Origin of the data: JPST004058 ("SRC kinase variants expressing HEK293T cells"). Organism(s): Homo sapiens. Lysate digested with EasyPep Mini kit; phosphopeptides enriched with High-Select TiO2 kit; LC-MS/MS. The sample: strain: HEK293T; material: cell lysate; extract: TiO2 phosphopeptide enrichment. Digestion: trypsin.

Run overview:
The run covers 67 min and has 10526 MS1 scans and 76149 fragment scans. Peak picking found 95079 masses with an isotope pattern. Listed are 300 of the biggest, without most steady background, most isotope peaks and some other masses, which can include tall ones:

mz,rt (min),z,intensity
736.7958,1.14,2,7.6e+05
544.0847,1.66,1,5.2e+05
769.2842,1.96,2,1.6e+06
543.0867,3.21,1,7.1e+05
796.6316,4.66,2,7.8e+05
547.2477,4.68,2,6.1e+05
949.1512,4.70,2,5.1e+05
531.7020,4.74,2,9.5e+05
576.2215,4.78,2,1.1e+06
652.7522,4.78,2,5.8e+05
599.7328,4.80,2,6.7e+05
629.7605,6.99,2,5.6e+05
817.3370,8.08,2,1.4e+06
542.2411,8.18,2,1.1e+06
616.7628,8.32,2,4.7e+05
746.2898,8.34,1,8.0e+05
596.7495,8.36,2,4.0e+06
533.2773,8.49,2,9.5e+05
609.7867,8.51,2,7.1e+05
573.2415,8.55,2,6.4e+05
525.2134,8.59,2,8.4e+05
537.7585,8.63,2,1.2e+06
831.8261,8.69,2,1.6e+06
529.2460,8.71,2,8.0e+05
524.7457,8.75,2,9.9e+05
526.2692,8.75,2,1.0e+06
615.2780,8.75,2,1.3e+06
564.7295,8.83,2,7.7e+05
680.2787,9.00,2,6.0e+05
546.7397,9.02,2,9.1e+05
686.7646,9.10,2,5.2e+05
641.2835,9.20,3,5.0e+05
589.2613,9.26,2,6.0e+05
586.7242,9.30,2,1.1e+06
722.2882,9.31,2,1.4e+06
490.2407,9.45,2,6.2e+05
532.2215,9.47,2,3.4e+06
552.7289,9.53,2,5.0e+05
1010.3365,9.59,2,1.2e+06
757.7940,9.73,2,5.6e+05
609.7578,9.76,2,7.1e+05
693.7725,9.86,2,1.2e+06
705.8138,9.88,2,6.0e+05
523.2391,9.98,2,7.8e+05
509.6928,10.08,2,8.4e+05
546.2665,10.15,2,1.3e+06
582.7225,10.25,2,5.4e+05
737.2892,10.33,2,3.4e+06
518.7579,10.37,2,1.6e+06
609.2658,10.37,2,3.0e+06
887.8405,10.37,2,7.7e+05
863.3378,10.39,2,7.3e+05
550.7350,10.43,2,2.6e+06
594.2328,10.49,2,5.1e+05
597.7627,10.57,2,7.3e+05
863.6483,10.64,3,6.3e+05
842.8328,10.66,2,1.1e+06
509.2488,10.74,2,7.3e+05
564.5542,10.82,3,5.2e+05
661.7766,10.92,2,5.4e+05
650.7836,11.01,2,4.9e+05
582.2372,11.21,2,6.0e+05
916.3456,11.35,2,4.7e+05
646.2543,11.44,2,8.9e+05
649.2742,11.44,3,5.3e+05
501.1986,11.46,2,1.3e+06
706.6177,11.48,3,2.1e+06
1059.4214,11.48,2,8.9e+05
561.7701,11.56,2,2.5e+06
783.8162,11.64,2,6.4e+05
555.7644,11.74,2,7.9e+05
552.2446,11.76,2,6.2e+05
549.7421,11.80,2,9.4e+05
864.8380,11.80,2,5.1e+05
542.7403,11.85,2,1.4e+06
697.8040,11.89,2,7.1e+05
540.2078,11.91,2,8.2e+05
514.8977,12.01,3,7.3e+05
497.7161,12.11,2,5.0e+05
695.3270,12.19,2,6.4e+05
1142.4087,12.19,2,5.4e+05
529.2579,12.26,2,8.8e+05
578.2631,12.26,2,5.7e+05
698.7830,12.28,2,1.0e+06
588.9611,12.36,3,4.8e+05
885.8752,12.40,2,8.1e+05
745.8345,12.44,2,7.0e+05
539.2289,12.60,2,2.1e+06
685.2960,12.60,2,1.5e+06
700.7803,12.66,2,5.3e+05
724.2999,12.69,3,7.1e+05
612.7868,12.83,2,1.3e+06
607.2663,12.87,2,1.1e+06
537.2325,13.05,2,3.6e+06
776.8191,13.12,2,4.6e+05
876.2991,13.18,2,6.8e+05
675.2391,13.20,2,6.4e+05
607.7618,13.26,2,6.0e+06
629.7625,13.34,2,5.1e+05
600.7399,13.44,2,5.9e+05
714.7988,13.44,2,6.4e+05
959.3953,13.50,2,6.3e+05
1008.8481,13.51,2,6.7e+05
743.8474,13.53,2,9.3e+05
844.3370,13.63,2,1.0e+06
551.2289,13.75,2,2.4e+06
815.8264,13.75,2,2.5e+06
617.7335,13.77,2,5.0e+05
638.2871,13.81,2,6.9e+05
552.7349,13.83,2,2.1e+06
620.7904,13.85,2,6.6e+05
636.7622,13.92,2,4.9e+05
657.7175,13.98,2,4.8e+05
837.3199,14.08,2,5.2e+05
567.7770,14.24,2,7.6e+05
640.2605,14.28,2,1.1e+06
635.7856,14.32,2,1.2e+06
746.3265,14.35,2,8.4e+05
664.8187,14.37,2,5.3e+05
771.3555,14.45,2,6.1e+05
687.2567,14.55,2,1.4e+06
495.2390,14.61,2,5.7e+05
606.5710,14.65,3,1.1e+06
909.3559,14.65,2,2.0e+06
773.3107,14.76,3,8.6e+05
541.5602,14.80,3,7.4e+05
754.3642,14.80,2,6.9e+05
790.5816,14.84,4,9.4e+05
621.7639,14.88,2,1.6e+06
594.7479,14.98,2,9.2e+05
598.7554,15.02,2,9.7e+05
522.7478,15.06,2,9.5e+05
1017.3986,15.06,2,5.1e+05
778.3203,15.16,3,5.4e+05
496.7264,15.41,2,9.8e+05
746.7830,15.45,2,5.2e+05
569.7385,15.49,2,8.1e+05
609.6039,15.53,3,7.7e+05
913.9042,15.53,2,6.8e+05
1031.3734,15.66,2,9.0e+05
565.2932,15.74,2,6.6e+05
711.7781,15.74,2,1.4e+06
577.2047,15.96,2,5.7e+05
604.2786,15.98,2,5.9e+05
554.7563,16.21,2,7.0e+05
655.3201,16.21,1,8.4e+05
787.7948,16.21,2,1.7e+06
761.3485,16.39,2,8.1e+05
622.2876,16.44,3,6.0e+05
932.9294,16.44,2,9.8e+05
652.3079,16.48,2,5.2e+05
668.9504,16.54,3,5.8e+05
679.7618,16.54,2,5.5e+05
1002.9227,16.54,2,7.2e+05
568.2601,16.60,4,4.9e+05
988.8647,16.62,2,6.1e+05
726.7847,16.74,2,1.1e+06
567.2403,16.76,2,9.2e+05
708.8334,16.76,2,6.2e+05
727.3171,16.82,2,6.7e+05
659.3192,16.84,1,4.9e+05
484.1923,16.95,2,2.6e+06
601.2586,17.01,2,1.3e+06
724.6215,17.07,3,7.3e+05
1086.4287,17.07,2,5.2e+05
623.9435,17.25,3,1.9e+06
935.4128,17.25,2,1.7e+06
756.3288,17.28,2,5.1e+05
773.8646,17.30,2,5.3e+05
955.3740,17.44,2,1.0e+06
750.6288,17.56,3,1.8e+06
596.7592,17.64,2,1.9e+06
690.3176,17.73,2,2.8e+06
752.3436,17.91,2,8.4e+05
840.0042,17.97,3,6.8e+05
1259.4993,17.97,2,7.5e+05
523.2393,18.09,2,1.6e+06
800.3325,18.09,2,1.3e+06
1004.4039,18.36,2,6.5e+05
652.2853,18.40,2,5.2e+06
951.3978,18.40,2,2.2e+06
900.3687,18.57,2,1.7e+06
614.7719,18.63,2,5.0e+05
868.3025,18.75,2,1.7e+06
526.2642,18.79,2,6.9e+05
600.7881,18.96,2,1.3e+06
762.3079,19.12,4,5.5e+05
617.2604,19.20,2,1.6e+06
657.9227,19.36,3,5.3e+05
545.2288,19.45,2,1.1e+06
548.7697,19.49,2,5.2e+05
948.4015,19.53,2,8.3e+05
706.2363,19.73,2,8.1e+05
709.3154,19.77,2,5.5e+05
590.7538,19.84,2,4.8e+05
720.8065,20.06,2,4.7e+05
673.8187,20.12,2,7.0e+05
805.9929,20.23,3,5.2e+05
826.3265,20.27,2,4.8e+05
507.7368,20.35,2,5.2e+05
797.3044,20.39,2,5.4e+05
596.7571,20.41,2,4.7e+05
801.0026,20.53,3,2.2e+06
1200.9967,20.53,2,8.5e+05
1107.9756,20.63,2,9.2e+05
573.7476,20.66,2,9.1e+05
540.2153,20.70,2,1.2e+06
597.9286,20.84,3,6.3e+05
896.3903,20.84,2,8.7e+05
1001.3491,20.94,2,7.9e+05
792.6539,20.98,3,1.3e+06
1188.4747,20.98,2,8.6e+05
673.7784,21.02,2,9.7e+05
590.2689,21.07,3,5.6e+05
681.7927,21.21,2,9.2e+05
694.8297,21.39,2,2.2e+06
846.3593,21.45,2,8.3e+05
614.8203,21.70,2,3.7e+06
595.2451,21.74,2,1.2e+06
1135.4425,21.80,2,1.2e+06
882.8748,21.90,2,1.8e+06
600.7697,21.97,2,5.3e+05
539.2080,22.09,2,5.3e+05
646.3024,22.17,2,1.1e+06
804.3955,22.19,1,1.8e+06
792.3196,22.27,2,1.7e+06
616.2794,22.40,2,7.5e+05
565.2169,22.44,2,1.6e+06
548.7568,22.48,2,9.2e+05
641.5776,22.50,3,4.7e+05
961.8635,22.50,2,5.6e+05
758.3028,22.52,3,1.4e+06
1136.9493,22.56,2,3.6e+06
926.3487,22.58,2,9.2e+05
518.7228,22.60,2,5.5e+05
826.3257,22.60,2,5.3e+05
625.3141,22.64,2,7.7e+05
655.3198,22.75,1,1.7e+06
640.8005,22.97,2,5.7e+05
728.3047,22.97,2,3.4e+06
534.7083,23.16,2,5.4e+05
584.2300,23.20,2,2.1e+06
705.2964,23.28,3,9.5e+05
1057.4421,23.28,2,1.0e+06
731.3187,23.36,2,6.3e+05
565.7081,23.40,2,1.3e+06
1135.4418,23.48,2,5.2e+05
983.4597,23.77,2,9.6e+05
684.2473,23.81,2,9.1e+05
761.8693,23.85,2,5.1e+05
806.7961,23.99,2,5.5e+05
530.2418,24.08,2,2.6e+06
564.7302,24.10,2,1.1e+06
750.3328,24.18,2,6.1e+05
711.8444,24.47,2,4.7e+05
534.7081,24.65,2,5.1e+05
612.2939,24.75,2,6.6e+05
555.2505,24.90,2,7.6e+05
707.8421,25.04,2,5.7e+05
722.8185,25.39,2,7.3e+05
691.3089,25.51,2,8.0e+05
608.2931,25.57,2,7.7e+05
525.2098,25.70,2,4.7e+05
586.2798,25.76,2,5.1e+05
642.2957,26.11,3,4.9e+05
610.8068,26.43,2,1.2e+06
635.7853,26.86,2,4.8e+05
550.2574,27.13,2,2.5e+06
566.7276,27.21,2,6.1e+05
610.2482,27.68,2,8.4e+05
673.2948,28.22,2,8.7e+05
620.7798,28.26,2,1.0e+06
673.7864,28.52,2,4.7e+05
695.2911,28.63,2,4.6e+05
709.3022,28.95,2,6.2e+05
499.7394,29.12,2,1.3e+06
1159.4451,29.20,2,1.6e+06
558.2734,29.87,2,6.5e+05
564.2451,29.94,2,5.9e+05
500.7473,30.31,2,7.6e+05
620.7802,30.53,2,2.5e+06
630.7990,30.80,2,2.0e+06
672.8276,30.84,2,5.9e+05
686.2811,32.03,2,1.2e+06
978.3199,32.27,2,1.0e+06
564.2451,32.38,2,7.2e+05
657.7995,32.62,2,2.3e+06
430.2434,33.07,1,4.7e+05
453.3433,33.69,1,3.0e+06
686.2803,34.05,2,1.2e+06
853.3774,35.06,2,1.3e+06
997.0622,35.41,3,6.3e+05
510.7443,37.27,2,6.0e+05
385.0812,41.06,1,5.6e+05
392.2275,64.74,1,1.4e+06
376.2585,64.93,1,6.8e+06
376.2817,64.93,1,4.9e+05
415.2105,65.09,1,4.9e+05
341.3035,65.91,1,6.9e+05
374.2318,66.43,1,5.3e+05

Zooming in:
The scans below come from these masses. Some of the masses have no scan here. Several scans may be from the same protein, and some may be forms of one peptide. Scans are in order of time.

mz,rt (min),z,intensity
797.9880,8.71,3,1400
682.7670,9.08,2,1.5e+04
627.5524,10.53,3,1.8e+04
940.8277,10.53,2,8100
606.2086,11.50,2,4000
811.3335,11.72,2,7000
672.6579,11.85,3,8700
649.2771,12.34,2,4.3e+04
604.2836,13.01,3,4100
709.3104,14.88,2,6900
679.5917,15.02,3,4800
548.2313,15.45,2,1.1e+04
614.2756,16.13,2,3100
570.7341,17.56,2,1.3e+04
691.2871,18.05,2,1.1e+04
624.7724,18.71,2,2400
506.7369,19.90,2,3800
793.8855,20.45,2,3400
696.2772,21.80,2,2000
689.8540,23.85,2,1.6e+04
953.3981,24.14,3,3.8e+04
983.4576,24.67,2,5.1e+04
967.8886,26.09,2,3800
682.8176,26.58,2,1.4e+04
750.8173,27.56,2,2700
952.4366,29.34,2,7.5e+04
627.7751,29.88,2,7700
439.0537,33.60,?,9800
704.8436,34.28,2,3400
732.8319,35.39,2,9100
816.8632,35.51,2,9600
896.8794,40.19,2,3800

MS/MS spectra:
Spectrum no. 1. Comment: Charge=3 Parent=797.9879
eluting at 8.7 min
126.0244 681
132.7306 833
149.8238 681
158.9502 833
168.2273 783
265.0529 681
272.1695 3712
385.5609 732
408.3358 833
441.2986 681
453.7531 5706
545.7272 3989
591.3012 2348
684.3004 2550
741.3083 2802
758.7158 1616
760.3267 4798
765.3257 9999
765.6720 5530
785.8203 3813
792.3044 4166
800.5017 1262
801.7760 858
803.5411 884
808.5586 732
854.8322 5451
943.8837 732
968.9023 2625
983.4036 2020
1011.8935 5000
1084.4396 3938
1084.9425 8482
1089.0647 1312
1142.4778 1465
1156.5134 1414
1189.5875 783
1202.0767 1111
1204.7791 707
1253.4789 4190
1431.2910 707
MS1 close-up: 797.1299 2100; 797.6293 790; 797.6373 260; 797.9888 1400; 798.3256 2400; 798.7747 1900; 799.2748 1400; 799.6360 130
Likeliest peptide: SHSDASVGSHSSTESEHGSSS(+79.97)PR (prob. 0.40) / SHSDASVGSHSSTES(+79.97)EHGSSSPR (prob. 0.20) / SHSDASVGSHSSTESEHGS(+79.97)SSPR (prob. 0.05) / SHSDASVGSHS(+79.97)STESEHGSSSPR (prob. 0.05)
Protein: Dynamin-binding protein (DNMBP, Q6XZF7), if the peptide is right
Annotation, taking the likeliest candidate: [(272.1695, "y(2)"), (684.3004, "b(7)"), (741.3083, "b(8)"), (765.3257, "parent-H3PO4^3"), (792.3044, "parent-NH3^3"), (854.8322, "y(16)^2"), (983.4036, "y(19)^2"), (1011.8935, "b(21)-H3PO4^2"), (1084.4396, "y(21)^2"), (1084.9425, "y(21)^2 isotope"), (1253.4789, "y(11)")]

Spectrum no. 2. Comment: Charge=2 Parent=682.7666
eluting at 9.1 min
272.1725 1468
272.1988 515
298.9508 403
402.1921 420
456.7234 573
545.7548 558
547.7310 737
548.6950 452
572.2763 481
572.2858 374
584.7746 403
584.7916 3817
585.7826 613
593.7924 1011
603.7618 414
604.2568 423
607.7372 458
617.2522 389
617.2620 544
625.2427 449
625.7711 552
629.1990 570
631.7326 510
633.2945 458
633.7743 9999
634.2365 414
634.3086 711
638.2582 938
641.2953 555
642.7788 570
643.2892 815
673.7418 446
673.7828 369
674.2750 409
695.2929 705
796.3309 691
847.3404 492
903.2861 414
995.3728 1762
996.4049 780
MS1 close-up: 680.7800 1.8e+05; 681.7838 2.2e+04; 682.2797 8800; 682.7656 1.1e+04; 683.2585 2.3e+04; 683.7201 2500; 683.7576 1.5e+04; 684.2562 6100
Likeliest peptide: RMNS(+79.97)TGGQT(+79.97)PR (prob. 0.85) / RMNST(+79.97)GGQT(+79.97)PR (prob. 0.10)
Protein: Protein IWS1 homolog (IWS1, Q96ST2)
Annotation, taking the likeliest candidate: [(272.1725, "y(2)"), (402.1921, "b(3)"), (633.7743, "parent-H3PO4^2"), (638.2582, "y(5)"), (695.2929, "y(6)"), (796.3309, "y(7)"), (995.3728, "b(9)-H3PO4")]

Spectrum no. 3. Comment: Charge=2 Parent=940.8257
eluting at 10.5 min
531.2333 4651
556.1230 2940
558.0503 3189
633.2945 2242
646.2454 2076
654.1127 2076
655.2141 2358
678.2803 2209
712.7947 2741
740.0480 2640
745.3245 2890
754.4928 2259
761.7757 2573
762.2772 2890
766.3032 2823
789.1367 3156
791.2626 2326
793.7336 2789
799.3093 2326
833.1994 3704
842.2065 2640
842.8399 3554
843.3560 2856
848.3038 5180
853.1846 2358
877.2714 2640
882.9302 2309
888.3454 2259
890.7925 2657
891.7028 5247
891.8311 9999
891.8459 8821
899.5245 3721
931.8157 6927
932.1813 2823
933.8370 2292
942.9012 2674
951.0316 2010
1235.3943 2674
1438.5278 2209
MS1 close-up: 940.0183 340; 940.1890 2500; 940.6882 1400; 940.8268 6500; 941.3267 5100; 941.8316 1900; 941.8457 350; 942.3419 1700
Likeliest peptide: ADGDS(+79.97)KGS(+79.97)EEVDSHC(+57.02)K (prob. 0.85)
Protein: Ribosomal biogenesis protein LAS1L (LAS1L, Q9Y4W2)
Annotation: [(531.2333, "y(4)"), (678.2803, "y(11)^2"), (712.7947, "y(12)-H3PO4^2"), (745.3245, "y(6)"), (761.7757, "y(12)^2"), (762.2772, "y(12)^2 isotope"), (891.8311, "parent-H3PO4^2"), (931.8157, "parent-H2O^2"), (1235.3943, "b(11)")]

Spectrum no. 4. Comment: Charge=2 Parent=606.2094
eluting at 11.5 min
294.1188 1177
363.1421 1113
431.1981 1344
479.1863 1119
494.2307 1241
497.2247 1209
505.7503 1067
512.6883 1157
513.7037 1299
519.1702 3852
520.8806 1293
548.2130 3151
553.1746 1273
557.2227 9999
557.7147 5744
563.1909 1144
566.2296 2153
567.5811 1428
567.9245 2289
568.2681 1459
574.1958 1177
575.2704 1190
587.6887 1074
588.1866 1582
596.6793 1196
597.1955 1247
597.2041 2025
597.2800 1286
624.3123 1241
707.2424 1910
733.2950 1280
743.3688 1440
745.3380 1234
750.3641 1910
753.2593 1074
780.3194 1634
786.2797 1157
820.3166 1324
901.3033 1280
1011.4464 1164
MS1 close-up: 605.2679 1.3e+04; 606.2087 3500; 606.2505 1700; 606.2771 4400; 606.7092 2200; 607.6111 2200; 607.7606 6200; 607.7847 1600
Likeliest peptide: SS(+79.97)HSLDY(+79.97)DK (prob. 0.75) / S(+79.97)SHSLDY(+79.97)DK (prob. 0.20)
Protein: Protein TASOR (TASOR, Q9UK61)
Annotation, taking the likeliest candidate: [(294.1188, "b(3)-H3PO4"), (479.1863, "y(7)^2"), (494.2307, "b(5)-H3PO4"), (513.7037, "y(8)-H3PO4^2"), (557.2227, "parent-H3PO4^2"), (574.1958, "b(5)-H2O"), (597.1955, "parent-H2O^2"), (707.2424, "b(6)"), (733.2950, "y(5)"), (820.3166, "y(6)")]

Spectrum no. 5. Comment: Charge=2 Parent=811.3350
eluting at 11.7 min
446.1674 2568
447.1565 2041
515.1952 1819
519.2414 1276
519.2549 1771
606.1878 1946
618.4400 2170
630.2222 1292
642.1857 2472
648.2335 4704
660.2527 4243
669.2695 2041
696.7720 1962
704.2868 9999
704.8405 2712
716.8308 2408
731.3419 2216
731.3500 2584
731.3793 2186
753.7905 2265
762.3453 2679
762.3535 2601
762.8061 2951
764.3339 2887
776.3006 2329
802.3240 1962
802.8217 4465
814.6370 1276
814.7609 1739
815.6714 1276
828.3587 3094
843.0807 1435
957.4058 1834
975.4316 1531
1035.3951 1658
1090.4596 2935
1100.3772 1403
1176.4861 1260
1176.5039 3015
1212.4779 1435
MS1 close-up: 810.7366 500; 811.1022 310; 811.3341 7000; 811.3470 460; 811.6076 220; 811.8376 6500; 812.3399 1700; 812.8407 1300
Likeliest peptide: VDAC(+57.02)SDQDNVY(+79.97)KK (prob. 0.90)
Protein: Zinc finger protein 654 (ZNF654, Q8IZM8)
Annotation: [(446.1674, "b(4)"), (515.1952, "b(5)-H2O"), (630.2222, "b(6)-H2O"), (648.2335, "b(6)"), (660.2527, "y(10)-NH3^2"), (704.2868, "y(11)^2"), (731.3500, "y(5)"), (762.3453, "parent-H3PO4^2"), (776.3006, "b(7)"), (802.3240, "parent-H2O^2"), (802.8217, "parent-NH3^2"), (828.3587, "y(6)-H2O"), (957.4058, "y(7)-NH3"), (1176.4861, "y(9)")]

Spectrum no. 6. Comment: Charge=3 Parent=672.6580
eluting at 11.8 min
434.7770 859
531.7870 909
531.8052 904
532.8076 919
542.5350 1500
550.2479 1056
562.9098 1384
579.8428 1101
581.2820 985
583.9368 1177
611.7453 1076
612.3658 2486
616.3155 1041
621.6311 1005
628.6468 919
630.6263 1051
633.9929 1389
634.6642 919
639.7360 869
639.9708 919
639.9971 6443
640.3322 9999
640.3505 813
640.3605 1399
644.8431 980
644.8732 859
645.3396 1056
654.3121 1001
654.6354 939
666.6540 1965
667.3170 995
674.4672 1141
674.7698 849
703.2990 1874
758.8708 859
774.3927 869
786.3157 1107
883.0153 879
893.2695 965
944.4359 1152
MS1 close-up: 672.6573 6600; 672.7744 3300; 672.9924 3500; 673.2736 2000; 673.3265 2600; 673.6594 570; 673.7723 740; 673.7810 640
Likeliest peptide: VGDTEKPEPERS(+79.97)PPNRK (prob. 0.60)
Protein: Splicing factor C9orf78 (C9orf78, Q9NZ63), if the peptide is right
Annotation: [(531.7870, "y(9)-H3PO4^2"), (639.9971, "parent-H3PO4^3"), (640.3322, "parent-H3PO4^3 isotope"), (644.8431, "y(11)-H3PO4^2"), (645.3396, "y(11)-H3PO4^2 isotope"), (654.3121, "b(12)-H3PO4^2"), (666.6540, "parent-H2O^3"), (703.2990, "b(12)^2")]

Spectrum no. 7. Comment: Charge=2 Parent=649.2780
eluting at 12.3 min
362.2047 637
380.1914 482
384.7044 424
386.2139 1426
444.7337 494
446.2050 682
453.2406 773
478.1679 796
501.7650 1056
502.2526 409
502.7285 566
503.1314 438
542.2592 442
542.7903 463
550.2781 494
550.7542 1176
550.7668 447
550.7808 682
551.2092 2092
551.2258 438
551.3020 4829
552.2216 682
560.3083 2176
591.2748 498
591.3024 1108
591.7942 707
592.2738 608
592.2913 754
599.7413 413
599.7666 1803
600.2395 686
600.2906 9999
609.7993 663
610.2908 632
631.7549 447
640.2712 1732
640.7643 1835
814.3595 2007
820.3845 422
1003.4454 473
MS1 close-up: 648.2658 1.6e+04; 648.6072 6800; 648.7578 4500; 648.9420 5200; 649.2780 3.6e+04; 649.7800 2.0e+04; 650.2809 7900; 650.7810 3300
Likeliest peptide: VPGGS(+79.97)PRT(+79.97)PNR (prob. 0.90)
Protein: Cytoplasmic dynein 1 light intermediate chain 1 (DYNC1LI1, Q9Y6G9)
Annotation: [(380.1914, "b(5)-H3PO4"), (386.2139, "y(3)"), (478.1679, "b(5)"), (550.7542, "y(10)-H3PO4^2"), (551.2092, "y(9)^2"), (599.7413, "y(10)^2"), (600.2906, "parent-H3PO4^2"), (640.2712, "parent-H2O^2"), (640.7643, "parent-NH3^2"), (814.3595, "b(8)-H3PO4"), (820.3845, "y(6)"), (1003.4454, "y(9)-H3PO4")]

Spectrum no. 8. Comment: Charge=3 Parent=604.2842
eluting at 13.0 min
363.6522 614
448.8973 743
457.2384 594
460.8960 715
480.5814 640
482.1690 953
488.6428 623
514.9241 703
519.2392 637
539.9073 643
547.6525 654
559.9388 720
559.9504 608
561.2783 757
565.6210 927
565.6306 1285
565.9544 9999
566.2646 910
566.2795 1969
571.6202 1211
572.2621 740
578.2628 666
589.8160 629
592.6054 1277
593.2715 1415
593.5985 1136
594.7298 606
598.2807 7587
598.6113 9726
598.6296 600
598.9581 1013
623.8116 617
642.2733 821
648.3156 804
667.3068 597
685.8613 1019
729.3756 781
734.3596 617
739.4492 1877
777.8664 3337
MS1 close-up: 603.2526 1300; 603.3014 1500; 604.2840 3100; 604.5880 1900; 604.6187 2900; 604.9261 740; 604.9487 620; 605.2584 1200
Likeliest peptide: QQSSSSKGDS(+79.97)PELKPR (prob. 0.35) / QQSSSS(+79.97)KGDSPELKPR (prob. 0.05) / QQSSS(+79.97)SKGDSPELKPR (prob. 0.05) / QQSS(+79.97)SSKGDSPELKPR (prob. 0.05)
Protein: Disabled homolog 2-interacting protein (DAB2IP, Q5VWQ8), if the peptide is right
Annotation, taking the likeliest candidate: [(571.6202, "parent-H3PO4^3"), (598.2807, "parent-H2O^3"), (598.6113, "parent-NH3^3"), (734.3596, "y(13)^2"), (739.4492, "y(6)"), (777.8664, "y(14)^2")]

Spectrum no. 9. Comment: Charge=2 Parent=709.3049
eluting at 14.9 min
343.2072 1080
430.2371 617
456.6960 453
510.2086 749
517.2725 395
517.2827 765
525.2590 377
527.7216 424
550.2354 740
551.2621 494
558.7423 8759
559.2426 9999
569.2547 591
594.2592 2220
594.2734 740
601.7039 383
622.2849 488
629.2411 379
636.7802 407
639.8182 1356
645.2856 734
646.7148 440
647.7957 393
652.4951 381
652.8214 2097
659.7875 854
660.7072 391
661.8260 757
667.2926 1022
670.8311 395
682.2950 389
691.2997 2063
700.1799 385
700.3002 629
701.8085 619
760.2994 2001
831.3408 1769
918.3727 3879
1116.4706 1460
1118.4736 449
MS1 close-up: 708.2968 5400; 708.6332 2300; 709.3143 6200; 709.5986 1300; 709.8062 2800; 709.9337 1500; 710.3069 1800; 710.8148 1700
Likeliest peptide: ETAPTSAY(+79.97)SSPAR (prob. 0.99)
Protein: Heat shock 70 kDa protein 12A (HSPA12A, O43301)
Annotation: [(343.2072, "y(3)"), (430.2371, "y(4)"), (510.2086, "y(9)^2"), (517.2725, "y(5)"), (550.2354, "y(10)-NH3^2"), (558.7423, "y(10)^2"), (559.2426, "y(10)^2 isotope"), (569.2547, "b(6)-H2O"), (594.2592, "y(11)^2"), (700.3002, "parent-H2O^2"), (760.2994, "y(6)"), (831.3408, "y(7)"), (918.3727, "y(8)"), (1116.4706, "y(10)")]

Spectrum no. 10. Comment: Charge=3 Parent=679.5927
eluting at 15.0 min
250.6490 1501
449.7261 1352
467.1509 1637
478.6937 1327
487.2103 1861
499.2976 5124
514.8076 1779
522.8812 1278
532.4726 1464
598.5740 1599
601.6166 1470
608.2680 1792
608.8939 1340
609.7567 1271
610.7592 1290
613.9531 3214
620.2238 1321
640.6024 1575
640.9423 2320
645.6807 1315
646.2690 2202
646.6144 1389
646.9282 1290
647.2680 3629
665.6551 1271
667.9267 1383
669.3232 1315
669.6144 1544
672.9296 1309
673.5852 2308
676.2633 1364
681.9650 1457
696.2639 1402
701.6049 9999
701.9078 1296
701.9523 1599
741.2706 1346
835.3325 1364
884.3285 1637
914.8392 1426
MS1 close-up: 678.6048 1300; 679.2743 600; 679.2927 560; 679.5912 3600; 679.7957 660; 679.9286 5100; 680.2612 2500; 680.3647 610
Likeliest peptide: PDGPGGGPGGSHMGGNY(+79.97)GDDR (prob. 0.25)
Protein: RNA-binding protein FUS (FUS, P35637), if the peptide is right
Annotation: [(467.1509, "y(8)^2"), (487.2103, "b(12)^2"), (608.8939, "y(19)^3"), (609.7567, "b(15)^2"), (646.9282, "parent-H3PO4^3"), (673.5852, "parent-H2O^3"), (741.2706, "y(14)-H2O^2"), (884.3285, "y(18)^2")]

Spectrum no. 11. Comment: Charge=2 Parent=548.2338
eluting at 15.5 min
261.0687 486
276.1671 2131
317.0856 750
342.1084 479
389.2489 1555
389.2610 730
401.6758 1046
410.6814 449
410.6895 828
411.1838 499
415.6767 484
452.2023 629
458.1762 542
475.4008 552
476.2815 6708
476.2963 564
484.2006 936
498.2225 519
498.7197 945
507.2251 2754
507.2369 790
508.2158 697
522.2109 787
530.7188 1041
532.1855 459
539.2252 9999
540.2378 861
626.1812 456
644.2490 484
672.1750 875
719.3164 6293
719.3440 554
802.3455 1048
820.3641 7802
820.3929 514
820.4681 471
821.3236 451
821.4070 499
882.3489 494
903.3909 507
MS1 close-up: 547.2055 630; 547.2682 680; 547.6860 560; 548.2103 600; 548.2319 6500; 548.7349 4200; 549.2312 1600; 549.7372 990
Likeliest peptide: QM(+15.99)TY(+79.97)SLTR (prob. 0.99)
Protein: Mitochondrial dicarboxylate carrier (SLC25A10, Q9UBX3)
Annotation: [(276.1671, "y(2)"), (389.2489, "y(3)"), (401.6758, "y(6)-H2O^2"), (410.6814, "y(6)^2"), (452.2023, "y(7)-CH4SO^2"), (476.2815, "y(4)"), (484.2006, "y(7)^2"), (539.2252, "parent-H2O^2"), (719.3164, "y(5)"), (802.3455, "y(6)-H2O"), (820.3641, "y(6)"), (903.3909, "y(7)-CH4SO")]

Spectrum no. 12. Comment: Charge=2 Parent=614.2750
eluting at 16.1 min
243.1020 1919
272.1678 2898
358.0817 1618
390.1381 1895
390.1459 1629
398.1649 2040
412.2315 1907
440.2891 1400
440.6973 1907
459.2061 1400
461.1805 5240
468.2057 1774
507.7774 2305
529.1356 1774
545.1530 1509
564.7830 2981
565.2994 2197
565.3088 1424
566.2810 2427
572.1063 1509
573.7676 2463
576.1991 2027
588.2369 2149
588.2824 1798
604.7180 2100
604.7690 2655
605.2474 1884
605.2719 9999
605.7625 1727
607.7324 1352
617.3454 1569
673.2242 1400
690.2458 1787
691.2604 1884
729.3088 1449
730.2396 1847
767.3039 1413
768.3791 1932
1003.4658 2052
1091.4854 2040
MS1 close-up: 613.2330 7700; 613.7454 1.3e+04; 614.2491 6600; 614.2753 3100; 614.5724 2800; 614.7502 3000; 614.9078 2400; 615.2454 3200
Likeliest peptide: HSTLVNDAY(+79.97)K (prob. 0.99)
Protein: Iron-sulfur cluster co-chaperone protein HscB (HSCB, Q8IWL3)
Annotation: [(390.1459, "y(2)"), (461.1805, "y(3)"), (576.1991, "y(4)"), (605.2719, "parent-H2O^2"), (605.7625, "parent-NH3^2"), (673.2242, "y(5)-NH3"), (690.2458, "y(5)"), (1003.4658, "y(8)")]

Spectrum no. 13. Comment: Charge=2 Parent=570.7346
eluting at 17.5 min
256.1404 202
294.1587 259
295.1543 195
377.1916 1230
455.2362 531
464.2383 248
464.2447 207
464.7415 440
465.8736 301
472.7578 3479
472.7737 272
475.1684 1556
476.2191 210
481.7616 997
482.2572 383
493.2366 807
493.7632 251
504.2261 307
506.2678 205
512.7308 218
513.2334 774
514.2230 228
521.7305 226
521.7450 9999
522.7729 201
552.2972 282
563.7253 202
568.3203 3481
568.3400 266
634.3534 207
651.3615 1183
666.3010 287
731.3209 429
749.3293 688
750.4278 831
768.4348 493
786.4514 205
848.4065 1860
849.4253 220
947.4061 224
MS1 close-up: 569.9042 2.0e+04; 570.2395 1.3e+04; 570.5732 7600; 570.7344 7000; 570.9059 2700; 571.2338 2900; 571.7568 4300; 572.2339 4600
Likeliest peptide: GHVT(+79.97)PNLS(+79.97)R (prob. 0.99)
Protein: Protein Aster-A (GRAMD1A, Q96CP6)
Annotation: [(294.1587, "b(3)"), (377.1916, "b(4)-H3PO4"), (475.1684, "b(4)"), (493.2366, "y(8)-H3PO4^2"), (521.7450, "parent-H3PO4^2"), (568.3203, "y(5)-H3PO4"), (666.3010, "y(5)"), (749.3293, "y(6)-H3PO4"), (848.4065, "y(7)-H3PO4")]

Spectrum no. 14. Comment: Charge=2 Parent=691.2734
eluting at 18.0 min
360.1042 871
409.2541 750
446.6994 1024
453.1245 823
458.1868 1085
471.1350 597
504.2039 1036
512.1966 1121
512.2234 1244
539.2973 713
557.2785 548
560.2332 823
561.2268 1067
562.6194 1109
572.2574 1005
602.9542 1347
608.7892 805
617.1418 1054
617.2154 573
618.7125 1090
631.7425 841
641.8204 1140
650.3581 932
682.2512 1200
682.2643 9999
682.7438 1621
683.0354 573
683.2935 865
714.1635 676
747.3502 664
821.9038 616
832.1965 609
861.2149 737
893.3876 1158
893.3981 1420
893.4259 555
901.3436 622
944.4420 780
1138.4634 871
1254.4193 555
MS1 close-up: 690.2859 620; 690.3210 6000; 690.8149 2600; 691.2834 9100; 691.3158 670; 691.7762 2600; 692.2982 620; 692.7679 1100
Likeliest peptide: EDDEY(+79.97)EAFRK (prob. 0.90)
Protein: SURP and G-patch domain-containing protein 1 (SUGP1, Q8IWZ8)
Annotation: [(360.1042, "b(3)"), (471.1350, "b(4)-H2O"), (560.2332, "y(8)-H2O^2"), (650.3581, "y(5)"), (682.2643, "parent-H2O^2"), (682.7438, "parent-NH3^2"), (714.1635, "b(5)-H2O"), (861.2149, "b(6)"), (893.3876, "y(6)")]

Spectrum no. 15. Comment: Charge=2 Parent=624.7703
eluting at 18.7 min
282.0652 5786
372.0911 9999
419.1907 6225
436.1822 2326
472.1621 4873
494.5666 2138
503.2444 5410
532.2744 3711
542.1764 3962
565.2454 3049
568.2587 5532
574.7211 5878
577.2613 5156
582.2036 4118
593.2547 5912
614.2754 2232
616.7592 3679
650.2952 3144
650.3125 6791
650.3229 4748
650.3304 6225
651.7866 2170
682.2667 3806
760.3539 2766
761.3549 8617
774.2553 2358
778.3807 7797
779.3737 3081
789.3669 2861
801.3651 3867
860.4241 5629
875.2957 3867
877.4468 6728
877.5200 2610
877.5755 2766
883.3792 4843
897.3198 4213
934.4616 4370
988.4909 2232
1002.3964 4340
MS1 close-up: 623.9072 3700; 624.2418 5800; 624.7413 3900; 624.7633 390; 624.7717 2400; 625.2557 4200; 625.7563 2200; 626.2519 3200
Likeliest peptide: Y(+79.97)QVQTIC(+57.02)EK (prob. 0.99)
Protein: Protein TASOR (TASOR, Q9UK61)
Annotation: [(372.0911, "b(2)"), (436.1822, "y(3)"), (582.2036, "b(4)-NH3"), (650.3229, "y(5)"), (682.2667, "b(5)-H2O"), (760.3539, "y(6)-H2O"), (761.3549, "y(6)-NH3"), (778.3807, "y(6)"), (860.4241, "y(7)-NH3"), (877.4468, "y(7)"), (988.4909, "y(8)-NH3")]

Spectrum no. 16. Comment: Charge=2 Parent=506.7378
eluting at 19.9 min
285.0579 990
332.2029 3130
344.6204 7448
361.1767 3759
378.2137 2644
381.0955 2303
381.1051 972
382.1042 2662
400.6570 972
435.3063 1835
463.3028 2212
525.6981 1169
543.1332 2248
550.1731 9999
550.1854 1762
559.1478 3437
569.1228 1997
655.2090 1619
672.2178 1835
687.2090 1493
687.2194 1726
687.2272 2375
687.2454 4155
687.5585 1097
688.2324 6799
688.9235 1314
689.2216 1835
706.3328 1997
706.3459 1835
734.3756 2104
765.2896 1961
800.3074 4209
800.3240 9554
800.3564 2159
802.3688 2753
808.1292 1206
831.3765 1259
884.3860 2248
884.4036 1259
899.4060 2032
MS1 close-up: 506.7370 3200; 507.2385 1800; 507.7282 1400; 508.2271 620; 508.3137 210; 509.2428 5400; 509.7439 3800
Likeliest peptide: LVLHY(+79.97)C(+57.02)K (prob. 0.98)
Protein: Ubiquitin-like protein ATG12 (ATG12, O94817)
Annotation: [(400.6570, "y(5)^2"), (435.3063, "a(4)"), (463.3028, "b(4)"), (550.1731, "y(3)"), (687.2272, "y(4)"), (706.3328, "b(5)"), (800.3240, "y(5)")]

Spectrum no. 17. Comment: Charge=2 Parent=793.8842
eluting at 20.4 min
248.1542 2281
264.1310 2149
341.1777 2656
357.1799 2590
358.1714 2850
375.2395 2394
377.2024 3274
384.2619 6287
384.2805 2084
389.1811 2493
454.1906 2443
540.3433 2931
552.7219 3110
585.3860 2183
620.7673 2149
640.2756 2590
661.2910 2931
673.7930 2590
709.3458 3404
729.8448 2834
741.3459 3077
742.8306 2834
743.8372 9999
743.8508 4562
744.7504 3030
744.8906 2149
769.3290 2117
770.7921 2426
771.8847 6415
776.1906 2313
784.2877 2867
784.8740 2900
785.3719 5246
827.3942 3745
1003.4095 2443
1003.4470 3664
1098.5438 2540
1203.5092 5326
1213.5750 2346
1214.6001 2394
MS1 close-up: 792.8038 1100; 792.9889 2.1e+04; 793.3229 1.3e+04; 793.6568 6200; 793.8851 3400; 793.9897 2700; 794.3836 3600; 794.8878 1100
Likeliest peptide: KLAAVTY(+79.97)NGVDNNK (prob. 0.70) / KLAAVT(+79.97)YNGVDNNK (prob. 0.15)
Protein: Septin-7 (SEPTIN7, Q16181)
Annotation, taking the likeliest candidate: [(358.1714, "y(3)-NH3"), (384.2619, "b(4)"), (552.7219, "y(9)^2"), (729.8448, "y(13)^2"), (744.8906, "parent-H3PO4^2"), (784.8740, "parent-H2O^2"), (785.3719, "parent-NH3^2"), (827.3942, "b(7)"), (1203.5092, "y(10)")]

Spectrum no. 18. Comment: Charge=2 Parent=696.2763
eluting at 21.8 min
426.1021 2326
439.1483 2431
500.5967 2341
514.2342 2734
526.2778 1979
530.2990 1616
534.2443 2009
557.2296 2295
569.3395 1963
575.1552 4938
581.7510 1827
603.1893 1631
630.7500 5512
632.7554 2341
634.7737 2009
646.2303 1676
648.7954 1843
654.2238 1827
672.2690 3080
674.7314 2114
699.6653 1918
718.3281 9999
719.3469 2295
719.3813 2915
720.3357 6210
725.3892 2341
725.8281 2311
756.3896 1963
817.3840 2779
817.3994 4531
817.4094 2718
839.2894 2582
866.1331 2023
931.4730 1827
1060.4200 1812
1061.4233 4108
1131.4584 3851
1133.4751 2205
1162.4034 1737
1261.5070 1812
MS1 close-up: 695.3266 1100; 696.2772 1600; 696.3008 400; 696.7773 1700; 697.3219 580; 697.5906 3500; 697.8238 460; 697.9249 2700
Likeliest peptide: MEAY(+79.97)VPSEEEK (prob. 0.99)
Protein: Biorientation of chromosomes in cell division protein 1-like 1 (BOD1L1, Q8NFC6)
Annotation: [(534.2443, "y(4)"), (557.2296, "y(9)-H2O^2"), (575.1552, "b(4)"), (630.7500, "y(10)^2"), (718.3281, "y(6)"), (817.3994, "y(7)"), (1060.4200, "y(8)"), (1131.4584, "y(9)")]

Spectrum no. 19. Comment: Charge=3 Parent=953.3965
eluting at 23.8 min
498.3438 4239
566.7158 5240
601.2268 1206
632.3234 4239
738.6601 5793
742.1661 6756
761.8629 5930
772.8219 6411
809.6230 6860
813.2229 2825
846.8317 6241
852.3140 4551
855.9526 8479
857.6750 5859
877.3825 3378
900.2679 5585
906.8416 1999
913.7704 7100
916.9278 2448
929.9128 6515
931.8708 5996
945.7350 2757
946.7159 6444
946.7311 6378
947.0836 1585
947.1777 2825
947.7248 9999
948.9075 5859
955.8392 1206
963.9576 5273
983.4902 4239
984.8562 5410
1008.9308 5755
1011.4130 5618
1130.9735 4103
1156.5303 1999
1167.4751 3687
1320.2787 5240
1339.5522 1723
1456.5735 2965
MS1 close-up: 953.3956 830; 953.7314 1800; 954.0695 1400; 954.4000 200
Likeliest peptide: no confident match

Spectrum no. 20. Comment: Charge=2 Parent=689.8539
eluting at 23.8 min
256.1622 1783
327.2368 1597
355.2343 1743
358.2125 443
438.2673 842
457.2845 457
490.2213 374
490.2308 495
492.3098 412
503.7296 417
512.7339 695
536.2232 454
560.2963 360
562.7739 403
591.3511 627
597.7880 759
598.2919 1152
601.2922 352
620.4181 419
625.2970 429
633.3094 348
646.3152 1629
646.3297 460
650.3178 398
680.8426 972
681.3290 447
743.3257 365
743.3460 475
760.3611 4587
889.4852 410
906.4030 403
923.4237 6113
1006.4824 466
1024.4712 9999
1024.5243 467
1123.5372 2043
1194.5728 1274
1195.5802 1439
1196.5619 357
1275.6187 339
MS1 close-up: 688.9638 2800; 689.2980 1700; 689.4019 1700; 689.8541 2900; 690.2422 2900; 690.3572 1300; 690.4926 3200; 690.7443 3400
Likeliest peptide: LAAVTYNGVDNNK (prob. 0.99)
Protein: Septin-7 (SEPTIN7, Q16181)
Annotation: [(256.1622, "b(3)"), (327.2368, "a(4)"), (355.2343, "b(4)"), (438.2673, "b(5)-H2O"), (490.2213, "y(4)"), (503.7296, "y(9)-H2O^2"), (512.7339, "y(9)^2"), (597.7880, "y(11)^2"), (633.3094, "y(12)^2"), (646.3152, "y(6)"), (680.8426, "parent-H2O^2"), (681.3290, "parent-NH3^2"), (743.3257, "y(7)-NH3"), (760.3611, "y(7)"), (889.4852, "b(9)"), (906.4030, "y(8)-NH3"), (923.4237, "y(8)"), (1024.4712, "y(9)"), (1123.5372, "y(10)"), (1194.5728, "y(11)"), (1195.5802, "y(11) isotope")]

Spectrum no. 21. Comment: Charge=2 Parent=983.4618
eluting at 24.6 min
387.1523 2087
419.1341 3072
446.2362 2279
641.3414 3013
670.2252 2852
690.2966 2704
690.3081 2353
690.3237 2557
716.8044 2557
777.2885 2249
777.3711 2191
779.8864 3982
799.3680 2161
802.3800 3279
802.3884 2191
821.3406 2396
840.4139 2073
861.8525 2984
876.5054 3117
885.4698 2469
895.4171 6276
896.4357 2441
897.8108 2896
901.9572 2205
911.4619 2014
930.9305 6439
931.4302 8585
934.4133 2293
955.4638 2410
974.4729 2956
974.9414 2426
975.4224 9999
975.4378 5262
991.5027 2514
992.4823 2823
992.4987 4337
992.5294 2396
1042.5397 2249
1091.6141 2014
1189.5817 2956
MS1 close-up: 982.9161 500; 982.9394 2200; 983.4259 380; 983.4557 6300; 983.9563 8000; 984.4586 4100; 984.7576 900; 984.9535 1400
Likeliest peptide: KPVTVS(+79.97)PTTPTSPTEGEAS (prob. 0.65) / KPVTVSPTT(+79.97)PTSPTEGEAS (prob. 0.15) / KPVTVSPT(+79.97)TPTSPTEGEAS (prob. 0.05)
Protein: Cytoplasmic dynein 1 light intermediate chain 1 (DYNC1LI1, Q9Y6G9)
Annotation, taking the likeliest candidate: [(387.1523, "EGEA internal"), (690.2966, "y(7)"), (802.3884, "b(15)^2"), (895.4171, "b(17)^2"), (930.9305, "b(18)^2"), (931.4302, "b(18)^2 isotope"), (974.4729, "b(9)-NH3"), (974.9414, "parent-NH3^2"), (975.4224, "y(10)"), (975.4378, "parent-NH3^2 isotope"), (991.5027, "b(9)"), (1091.6141, "b(11)-H3PO4"), (1189.5817, "b(11)")]

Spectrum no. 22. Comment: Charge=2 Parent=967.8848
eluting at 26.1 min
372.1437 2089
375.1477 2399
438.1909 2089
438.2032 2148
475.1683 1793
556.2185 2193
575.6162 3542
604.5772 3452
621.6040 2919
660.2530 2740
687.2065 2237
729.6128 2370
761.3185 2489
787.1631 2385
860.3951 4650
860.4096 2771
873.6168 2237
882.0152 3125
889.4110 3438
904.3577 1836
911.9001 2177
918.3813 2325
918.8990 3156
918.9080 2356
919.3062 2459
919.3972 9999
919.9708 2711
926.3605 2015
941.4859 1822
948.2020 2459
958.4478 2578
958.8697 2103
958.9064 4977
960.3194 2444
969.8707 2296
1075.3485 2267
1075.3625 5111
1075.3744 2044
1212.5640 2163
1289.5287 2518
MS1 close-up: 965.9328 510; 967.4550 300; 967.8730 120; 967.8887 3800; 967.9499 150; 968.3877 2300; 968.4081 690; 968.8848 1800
Likeliest peptide: AGSISSEEVDGS(+79.97)QGNMMR (prob. 0.60)
Protein: Biorientation of chromosomes in cell division protein 1-like 1 (BOD1L1, Q8NFC6), if the peptide is right
Annotation: [(761.3185, "b(8)"), (860.3951, "b(9)"), (918.8990, "parent-H3PO4^2"), (958.8697, "parent-H2O^2"), (1075.3744, "y(9)")]

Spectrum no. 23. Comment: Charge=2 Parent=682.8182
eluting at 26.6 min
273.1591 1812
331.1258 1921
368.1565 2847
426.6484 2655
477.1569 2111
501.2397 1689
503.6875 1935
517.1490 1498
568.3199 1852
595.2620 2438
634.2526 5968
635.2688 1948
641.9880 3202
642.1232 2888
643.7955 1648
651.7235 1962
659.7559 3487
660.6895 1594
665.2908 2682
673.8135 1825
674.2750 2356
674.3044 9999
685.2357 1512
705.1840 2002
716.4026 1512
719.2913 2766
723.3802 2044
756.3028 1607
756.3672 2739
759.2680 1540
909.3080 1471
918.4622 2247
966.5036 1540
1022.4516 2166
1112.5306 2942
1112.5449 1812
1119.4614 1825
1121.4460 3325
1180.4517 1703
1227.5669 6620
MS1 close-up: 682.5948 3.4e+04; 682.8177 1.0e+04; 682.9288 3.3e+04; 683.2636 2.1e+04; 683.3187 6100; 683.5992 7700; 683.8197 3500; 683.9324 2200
Likeliest peptide: HDENLY(+79.97)GPIVK (prob. 0.99)
Protein: Protein O-glucosyltransferase 2 (POGLUT2, Q6UW63)
Annotation: [(426.6484, "b(6)^2"), (503.6875, "b(8)^2"), (673.8135, "parent-H2O^2"), (674.3044, "parent-NH3^2"), (756.3672, "y(6)"), (909.3080, "b(7)"), (1112.5449, "y(9)"), (1119.4614, "b(9)"), (1227.5669, "y(10)")]

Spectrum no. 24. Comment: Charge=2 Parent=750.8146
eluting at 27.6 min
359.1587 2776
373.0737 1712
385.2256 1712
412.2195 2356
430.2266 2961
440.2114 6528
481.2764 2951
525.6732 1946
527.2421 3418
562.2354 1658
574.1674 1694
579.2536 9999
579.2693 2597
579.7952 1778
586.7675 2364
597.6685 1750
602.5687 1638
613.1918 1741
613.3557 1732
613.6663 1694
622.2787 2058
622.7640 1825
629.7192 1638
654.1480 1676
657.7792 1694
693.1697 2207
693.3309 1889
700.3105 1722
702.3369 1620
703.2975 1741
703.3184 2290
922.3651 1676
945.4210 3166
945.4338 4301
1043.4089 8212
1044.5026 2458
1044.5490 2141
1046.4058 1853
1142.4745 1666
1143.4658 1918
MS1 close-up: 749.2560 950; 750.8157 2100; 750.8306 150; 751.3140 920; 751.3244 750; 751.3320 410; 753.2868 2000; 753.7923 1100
Likeliest peptide: GEATVSFDDPPS(+79.97)AK (prob. 0.90)
Protein: RNA-binding protein FUS (FUS, P35637) (or a close relative)
Annotation: [(359.1587, "b(4)"), (440.2114, "b(5)-H2O"), (481.2764, "y(5)-H3PO4"), (527.2421, "b(6)-H2O"), (562.2354, "y(5)-NH3"), (579.2536, "y(5)"), (657.7792, "y(12)^2"), (922.3651, "b(9)"), (945.4338, "y(9)-H3PO4"), (1043.4089, "y(9)"), (1044.5026, "y(10)-H3PO4"), (1142.4745, "y(10)")]

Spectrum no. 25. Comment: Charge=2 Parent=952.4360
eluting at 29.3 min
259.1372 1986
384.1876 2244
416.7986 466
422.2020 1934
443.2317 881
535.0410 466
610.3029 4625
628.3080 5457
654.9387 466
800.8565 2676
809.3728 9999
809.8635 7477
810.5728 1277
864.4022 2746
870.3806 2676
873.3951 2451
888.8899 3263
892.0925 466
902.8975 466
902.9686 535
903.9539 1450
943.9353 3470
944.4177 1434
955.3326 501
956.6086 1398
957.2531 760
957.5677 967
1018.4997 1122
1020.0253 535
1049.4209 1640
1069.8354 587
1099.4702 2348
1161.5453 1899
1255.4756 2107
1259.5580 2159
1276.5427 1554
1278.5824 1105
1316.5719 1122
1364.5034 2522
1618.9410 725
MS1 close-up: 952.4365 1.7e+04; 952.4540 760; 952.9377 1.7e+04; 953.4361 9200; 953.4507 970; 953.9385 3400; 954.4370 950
Likeliest peptide: TGQPMINLYTDRET(+79.97)GK (prob. 0.35) / TGQPMINLY(+79.97)TDRETGK (prob. 0.30) / TGQPMINLYT(+79.97)DRETGK (prob. 0.25)
Protein: RNA-binding protein FUS (FUS, P35637)
Annotation, taking the likeliest candidate: [(259.1372, "a(3)"), (384.1876, "b(4)"), (610.3029, "b(6)-H2O"), (628.3080, "b(6)"), (800.8565, "y(13)-NH3^2"), (809.3728, "y(13)^2"), (864.4022, "y(14)-H2O^2"), (870.3806, "b(15)-H2O^2"), (873.3951, "y(14)^2"), (1018.4997, "b(9)"), (1049.4209, "y(8)"), (1276.5427, "y(10)")]

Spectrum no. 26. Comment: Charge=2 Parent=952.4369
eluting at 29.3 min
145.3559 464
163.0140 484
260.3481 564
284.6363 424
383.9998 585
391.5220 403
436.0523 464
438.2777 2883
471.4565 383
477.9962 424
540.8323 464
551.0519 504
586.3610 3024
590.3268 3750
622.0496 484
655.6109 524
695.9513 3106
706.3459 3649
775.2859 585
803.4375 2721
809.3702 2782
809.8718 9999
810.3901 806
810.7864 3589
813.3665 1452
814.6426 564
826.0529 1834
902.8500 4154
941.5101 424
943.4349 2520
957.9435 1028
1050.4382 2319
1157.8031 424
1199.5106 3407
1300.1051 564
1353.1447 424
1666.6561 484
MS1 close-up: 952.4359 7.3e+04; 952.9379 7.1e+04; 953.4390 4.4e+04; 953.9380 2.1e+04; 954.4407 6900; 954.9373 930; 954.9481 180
Likeliest peptide: TGQPMINLY(+79.97)TDRETGK (prob. 0.50) / TGQPMINLYT(+79.97)DRETGK (prob. 0.10)
Protein: RNA-binding protein FUS (FUS, P35637), if the peptide is right
Annotation, taking the likeliest candidate: [(590.3268, "y(5)"), (809.3702, "y(13)^2"), (943.4349, "parent-H2O^2"), (1199.5106, "b(10)")]

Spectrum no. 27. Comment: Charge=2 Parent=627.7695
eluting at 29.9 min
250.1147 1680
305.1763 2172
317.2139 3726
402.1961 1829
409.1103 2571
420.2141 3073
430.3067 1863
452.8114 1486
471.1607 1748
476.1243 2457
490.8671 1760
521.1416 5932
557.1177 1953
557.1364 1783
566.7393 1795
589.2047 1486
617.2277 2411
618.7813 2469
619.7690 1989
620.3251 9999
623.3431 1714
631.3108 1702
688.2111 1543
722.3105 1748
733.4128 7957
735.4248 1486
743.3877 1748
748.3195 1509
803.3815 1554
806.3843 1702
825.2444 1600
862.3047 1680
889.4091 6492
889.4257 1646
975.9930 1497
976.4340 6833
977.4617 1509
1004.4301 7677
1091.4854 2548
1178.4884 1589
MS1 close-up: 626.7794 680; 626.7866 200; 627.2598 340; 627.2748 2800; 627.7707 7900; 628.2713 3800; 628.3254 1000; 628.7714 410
Likeliest peptide: SYDSY(+79.97)EILGK (prob. 0.85)
Protein: Small subunit processome component 20 homolog (UTP20, O75691)
Annotation: [(317.2139, "y(3)"), (430.3067, "y(4)"), (825.2444, "b(6)"), (889.4091, "y(7)"), (1004.4301, "y(8)")]

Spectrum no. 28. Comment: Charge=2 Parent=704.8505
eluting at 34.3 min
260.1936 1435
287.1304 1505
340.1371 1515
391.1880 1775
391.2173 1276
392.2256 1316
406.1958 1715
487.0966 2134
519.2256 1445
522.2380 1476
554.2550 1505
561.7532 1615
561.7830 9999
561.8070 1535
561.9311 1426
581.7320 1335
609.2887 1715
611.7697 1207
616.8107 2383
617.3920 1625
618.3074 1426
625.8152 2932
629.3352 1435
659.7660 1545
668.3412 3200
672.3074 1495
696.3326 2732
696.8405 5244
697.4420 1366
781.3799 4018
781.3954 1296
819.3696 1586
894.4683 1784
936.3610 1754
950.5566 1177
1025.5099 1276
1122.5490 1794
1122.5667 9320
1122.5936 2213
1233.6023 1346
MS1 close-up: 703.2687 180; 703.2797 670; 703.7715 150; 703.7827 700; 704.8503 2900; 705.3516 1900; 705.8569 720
Likeliest peptide: TGQPMINLYTDR (prob. 0.99)
Protein: RNA-binding protein FUS (FUS, P35637)
Annotation: [(287.1304, "b(3)"), (391.1880, "y(3)"), (554.2550, "y(4)"), (561.7830, "y(9)^2"), (616.8107, "y(10)-H2O^2"), (625.8152, "y(10)^2"), (696.3326, "parent-NH3^2"), (781.3799, "y(6)"), (894.4683, "y(7)"), (1025.5099, "y(8)"), (1122.5667, "y(9)"), (1233.6023, "y(10)-NH3")]

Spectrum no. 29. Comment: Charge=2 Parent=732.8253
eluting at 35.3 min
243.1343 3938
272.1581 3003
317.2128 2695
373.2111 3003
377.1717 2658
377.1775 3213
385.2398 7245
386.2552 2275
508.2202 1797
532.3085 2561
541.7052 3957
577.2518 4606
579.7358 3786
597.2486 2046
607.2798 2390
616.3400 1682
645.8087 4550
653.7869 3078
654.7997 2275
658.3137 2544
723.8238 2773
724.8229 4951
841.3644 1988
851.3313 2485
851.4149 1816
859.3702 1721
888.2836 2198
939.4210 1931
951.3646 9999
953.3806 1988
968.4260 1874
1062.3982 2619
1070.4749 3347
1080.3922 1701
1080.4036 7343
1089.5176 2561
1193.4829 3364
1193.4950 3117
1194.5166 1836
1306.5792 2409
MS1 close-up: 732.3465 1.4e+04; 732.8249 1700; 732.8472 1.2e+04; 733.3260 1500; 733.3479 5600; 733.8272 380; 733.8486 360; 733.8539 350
Likeliest peptide: SAIIETY(+79.97)VMDSR (prob. 0.98)
Protein: GRIP1-associated protein 1 (GRIPAP1, Q4V328)
Annotation: [(243.1343, "IE internal"), (272.1581, "b(3)"), (377.1775, "y(3)"), (385.2398, "b(4)"), (508.2202, "y(4)"), (597.2486, "y(9)^2"), (607.2798, "y(5)"), (653.7869, "y(10)^2"), (723.8238, "parent-H2O^2"), (939.4210, "b(8)-H2O"), (951.3646, "y(7)"), (1062.3982, "y(8)-H2O"), (1070.4749, "b(9)-H2O"), (1080.4036, "y(8)"), (1193.4950, "y(9)"), (1306.5792, "y(10)")]

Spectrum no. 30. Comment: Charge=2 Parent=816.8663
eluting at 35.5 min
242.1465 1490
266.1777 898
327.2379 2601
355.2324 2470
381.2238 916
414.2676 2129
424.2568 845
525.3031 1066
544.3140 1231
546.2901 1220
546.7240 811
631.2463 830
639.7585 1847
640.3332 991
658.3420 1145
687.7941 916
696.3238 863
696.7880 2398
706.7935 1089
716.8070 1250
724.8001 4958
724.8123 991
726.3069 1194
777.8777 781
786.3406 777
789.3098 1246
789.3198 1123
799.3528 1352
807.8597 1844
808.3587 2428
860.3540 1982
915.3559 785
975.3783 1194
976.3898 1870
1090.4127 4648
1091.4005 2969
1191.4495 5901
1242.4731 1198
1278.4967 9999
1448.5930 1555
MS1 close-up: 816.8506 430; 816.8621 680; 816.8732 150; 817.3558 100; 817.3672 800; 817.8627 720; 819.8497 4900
Likeliest peptide: ALGLSTDDAY(+79.97)EELR (prob. 0.99)
Protein: Protein TASOR (TASOR, Q9UK61)
Annotation: [(242.1465, "b(3)"), (327.2379, "a(4)"), (355.2324, "b(4)"), (424.2568, "b(5)-H2O"), (525.3031, "b(6)-H2O"), (546.2901, "y(4)"), (631.2463, "y(10)-NH3^2"), (639.7585, "y(10)^2"), (640.3332, "b(7)-H2O"), (658.3420, "b(7)"), (724.8001, "y(12)^2"), (789.3198, "y(5)"), (807.8597, "parent-H2O^2"), (808.3587, "parent-NH3^2"), (860.3540, "y(6)"), (975.3783, "y(7)"), (1090.4127, "y(8)"), (1191.4495, "y(9)"), (1278.4967, "y(10)"), (1448.5930, "y(12)")]

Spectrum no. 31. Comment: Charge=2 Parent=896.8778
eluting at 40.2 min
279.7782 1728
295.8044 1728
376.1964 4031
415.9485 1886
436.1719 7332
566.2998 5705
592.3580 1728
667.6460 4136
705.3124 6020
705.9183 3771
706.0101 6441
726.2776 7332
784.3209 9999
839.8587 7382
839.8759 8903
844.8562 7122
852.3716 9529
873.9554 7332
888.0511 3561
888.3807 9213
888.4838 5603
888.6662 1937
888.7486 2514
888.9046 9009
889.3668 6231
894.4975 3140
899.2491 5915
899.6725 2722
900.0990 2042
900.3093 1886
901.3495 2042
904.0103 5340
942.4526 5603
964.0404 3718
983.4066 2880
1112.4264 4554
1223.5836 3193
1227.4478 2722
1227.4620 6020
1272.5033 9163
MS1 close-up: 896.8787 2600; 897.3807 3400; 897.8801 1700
Likeliest peptide: DLISHDEMFSDIY(+79.97)K (prob. 0.80) / DLISHDEMFS(+79.97)DIYK (prob. 0.10)
Protein: Translationally-controlled tumor protein (TPT1, P13693)
Annotation, taking the likeliest candidate: [(566.2998, "b(5)"), (726.2776, "y(11)^2"), (888.3807, "parent-NH3^2"), (983.4066, "y(7)"), (1112.4264, "y(8)"), (1227.4620, "y(9)"), (1272.5033, "b(11)-H2O")]

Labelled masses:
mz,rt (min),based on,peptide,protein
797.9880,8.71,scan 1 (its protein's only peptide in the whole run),SHSDASVGSHSSTESEHGSSS(+79.97)PR (only a guess),"DNMBP, if the peptide is right (rests on one peptide)"
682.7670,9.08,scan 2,RMNS(+79.97)TGGQT(+79.97)PR (site uncertain),IWS1
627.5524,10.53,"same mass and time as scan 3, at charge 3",ADGDS(+79.97)KGS(+79.97)EEVDSHC(+57.02)K,LAS1L
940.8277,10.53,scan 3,ADGDS(+79.97)KGS(+79.97)EEVDSHC(+57.02)K,LAS1L
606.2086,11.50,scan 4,SS(+79.97)HSLDY(+79.97)DK (site uncertain),TASOR
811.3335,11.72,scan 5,VDAC(+57.02)SDQDNVY(+79.97)KK,ZNF654
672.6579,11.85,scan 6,VGDTEKPEPERS(+79.97)PPNRK (uncertain),"C9orf78, if the peptide is right"
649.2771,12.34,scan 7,VPGGS(+79.97)PRT(+79.97)PNR,DYNC1LI1
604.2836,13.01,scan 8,QQSSSSKGDS(+79.97)PELKPR (only a guess),"DAB2IP, if the peptide is right"
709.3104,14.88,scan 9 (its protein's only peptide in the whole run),ETAPTSAY(+79.97)SSPAR,HSPA12A (rests on one peptide)
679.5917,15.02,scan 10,PDGPGGGPGGSHMGGNY(+79.97)GDDR (only a guess),"FUS, if the peptide is right"
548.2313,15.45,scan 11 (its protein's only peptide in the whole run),QM(+15.99)TY(+79.97)SLTR,SLC25A10 (rests on one peptide)
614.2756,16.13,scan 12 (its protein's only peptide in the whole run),HSTLVNDAY(+79.97)K,HSCB (rests on one peptide)
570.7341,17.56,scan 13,GHVT(+79.97)PNLS(+79.97)R,GRAMD1A
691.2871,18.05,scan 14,EDDEY(+79.97)EAFRK,SUGP1
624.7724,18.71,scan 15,Y(+79.97)QVQTIC(+57.02)EK,TASOR
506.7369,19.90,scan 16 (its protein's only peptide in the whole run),LVLHY(+79.97)C(+57.02)K,ATG12 (rests on one peptide)
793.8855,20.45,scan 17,KLAAVTY(+79.97)NGVDNNK (site uncertain),SEPTIN7
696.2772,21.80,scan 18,MEAY(+79.97)VPSEEEK,BOD1L1
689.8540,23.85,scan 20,LAAVTYNGVDNNK,SEPTIN7
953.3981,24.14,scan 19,unknown,-
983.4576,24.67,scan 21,KPVTVS(+79.97)PTTPTSPTEGEAS (site uncertain),DYNC1LI1
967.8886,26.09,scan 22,AGSISSEEVDGS(+79.97)QGNMMR (uncertain),"BOD1L1, if the peptide is right"
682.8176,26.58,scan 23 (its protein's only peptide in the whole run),HDENLY(+79.97)GPIVK,POGLUT2 (rests on one peptide)
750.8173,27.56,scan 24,GEATVSFDDPPS(+79.97)AK,FUS (or a close relative)
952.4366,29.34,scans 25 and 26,TGQPMINLY(+79.97)TDRETGK (only a guess),"FUS, if the peptide is right"
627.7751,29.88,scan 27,SYDSY(+79.97)EILGK,UTP20
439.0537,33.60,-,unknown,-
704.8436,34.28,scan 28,TGQPMINLYTDR,FUS
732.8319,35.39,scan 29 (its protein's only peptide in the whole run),SAIIETY(+79.97)VMDSR,GRIPAP1 (rests on one peptide)
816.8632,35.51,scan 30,ALGLSTDDAY(+79.97)EELR,TASOR
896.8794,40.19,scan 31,DLISHDEMFSDIY(+79.97)K (site uncertain),TPT1

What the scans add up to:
- Scans 4, 15 and 30: 3 peptides of Protein TASOR (TASOR, Q9UK61). These scans cover residues 189-197, 670-678 and 796-809 of its 1670 residues.
- Scans 7 and 21: 2 peptides of Cytoplasmic dynein 1 light intermediate chain 1 (DYNC1LI1, Q9Y6G9). These scans cover residues 401-411 and 505-523 of its 523 residues.
- Scans 17 and 20: 2 peptides of Septin-7 (SEPTIN7, Q16181). These scans cover residues 313-326 of its 437 residues.
- Scans 24, 25 and 28: 3 peptides of RNA-binding protein FUS (FUS, P35637). These scans cover residues 317-332 and 335-348 of its 526 residues. 1 of the peptides could also come from a close relative. Scans 10 and 26 may belong here too.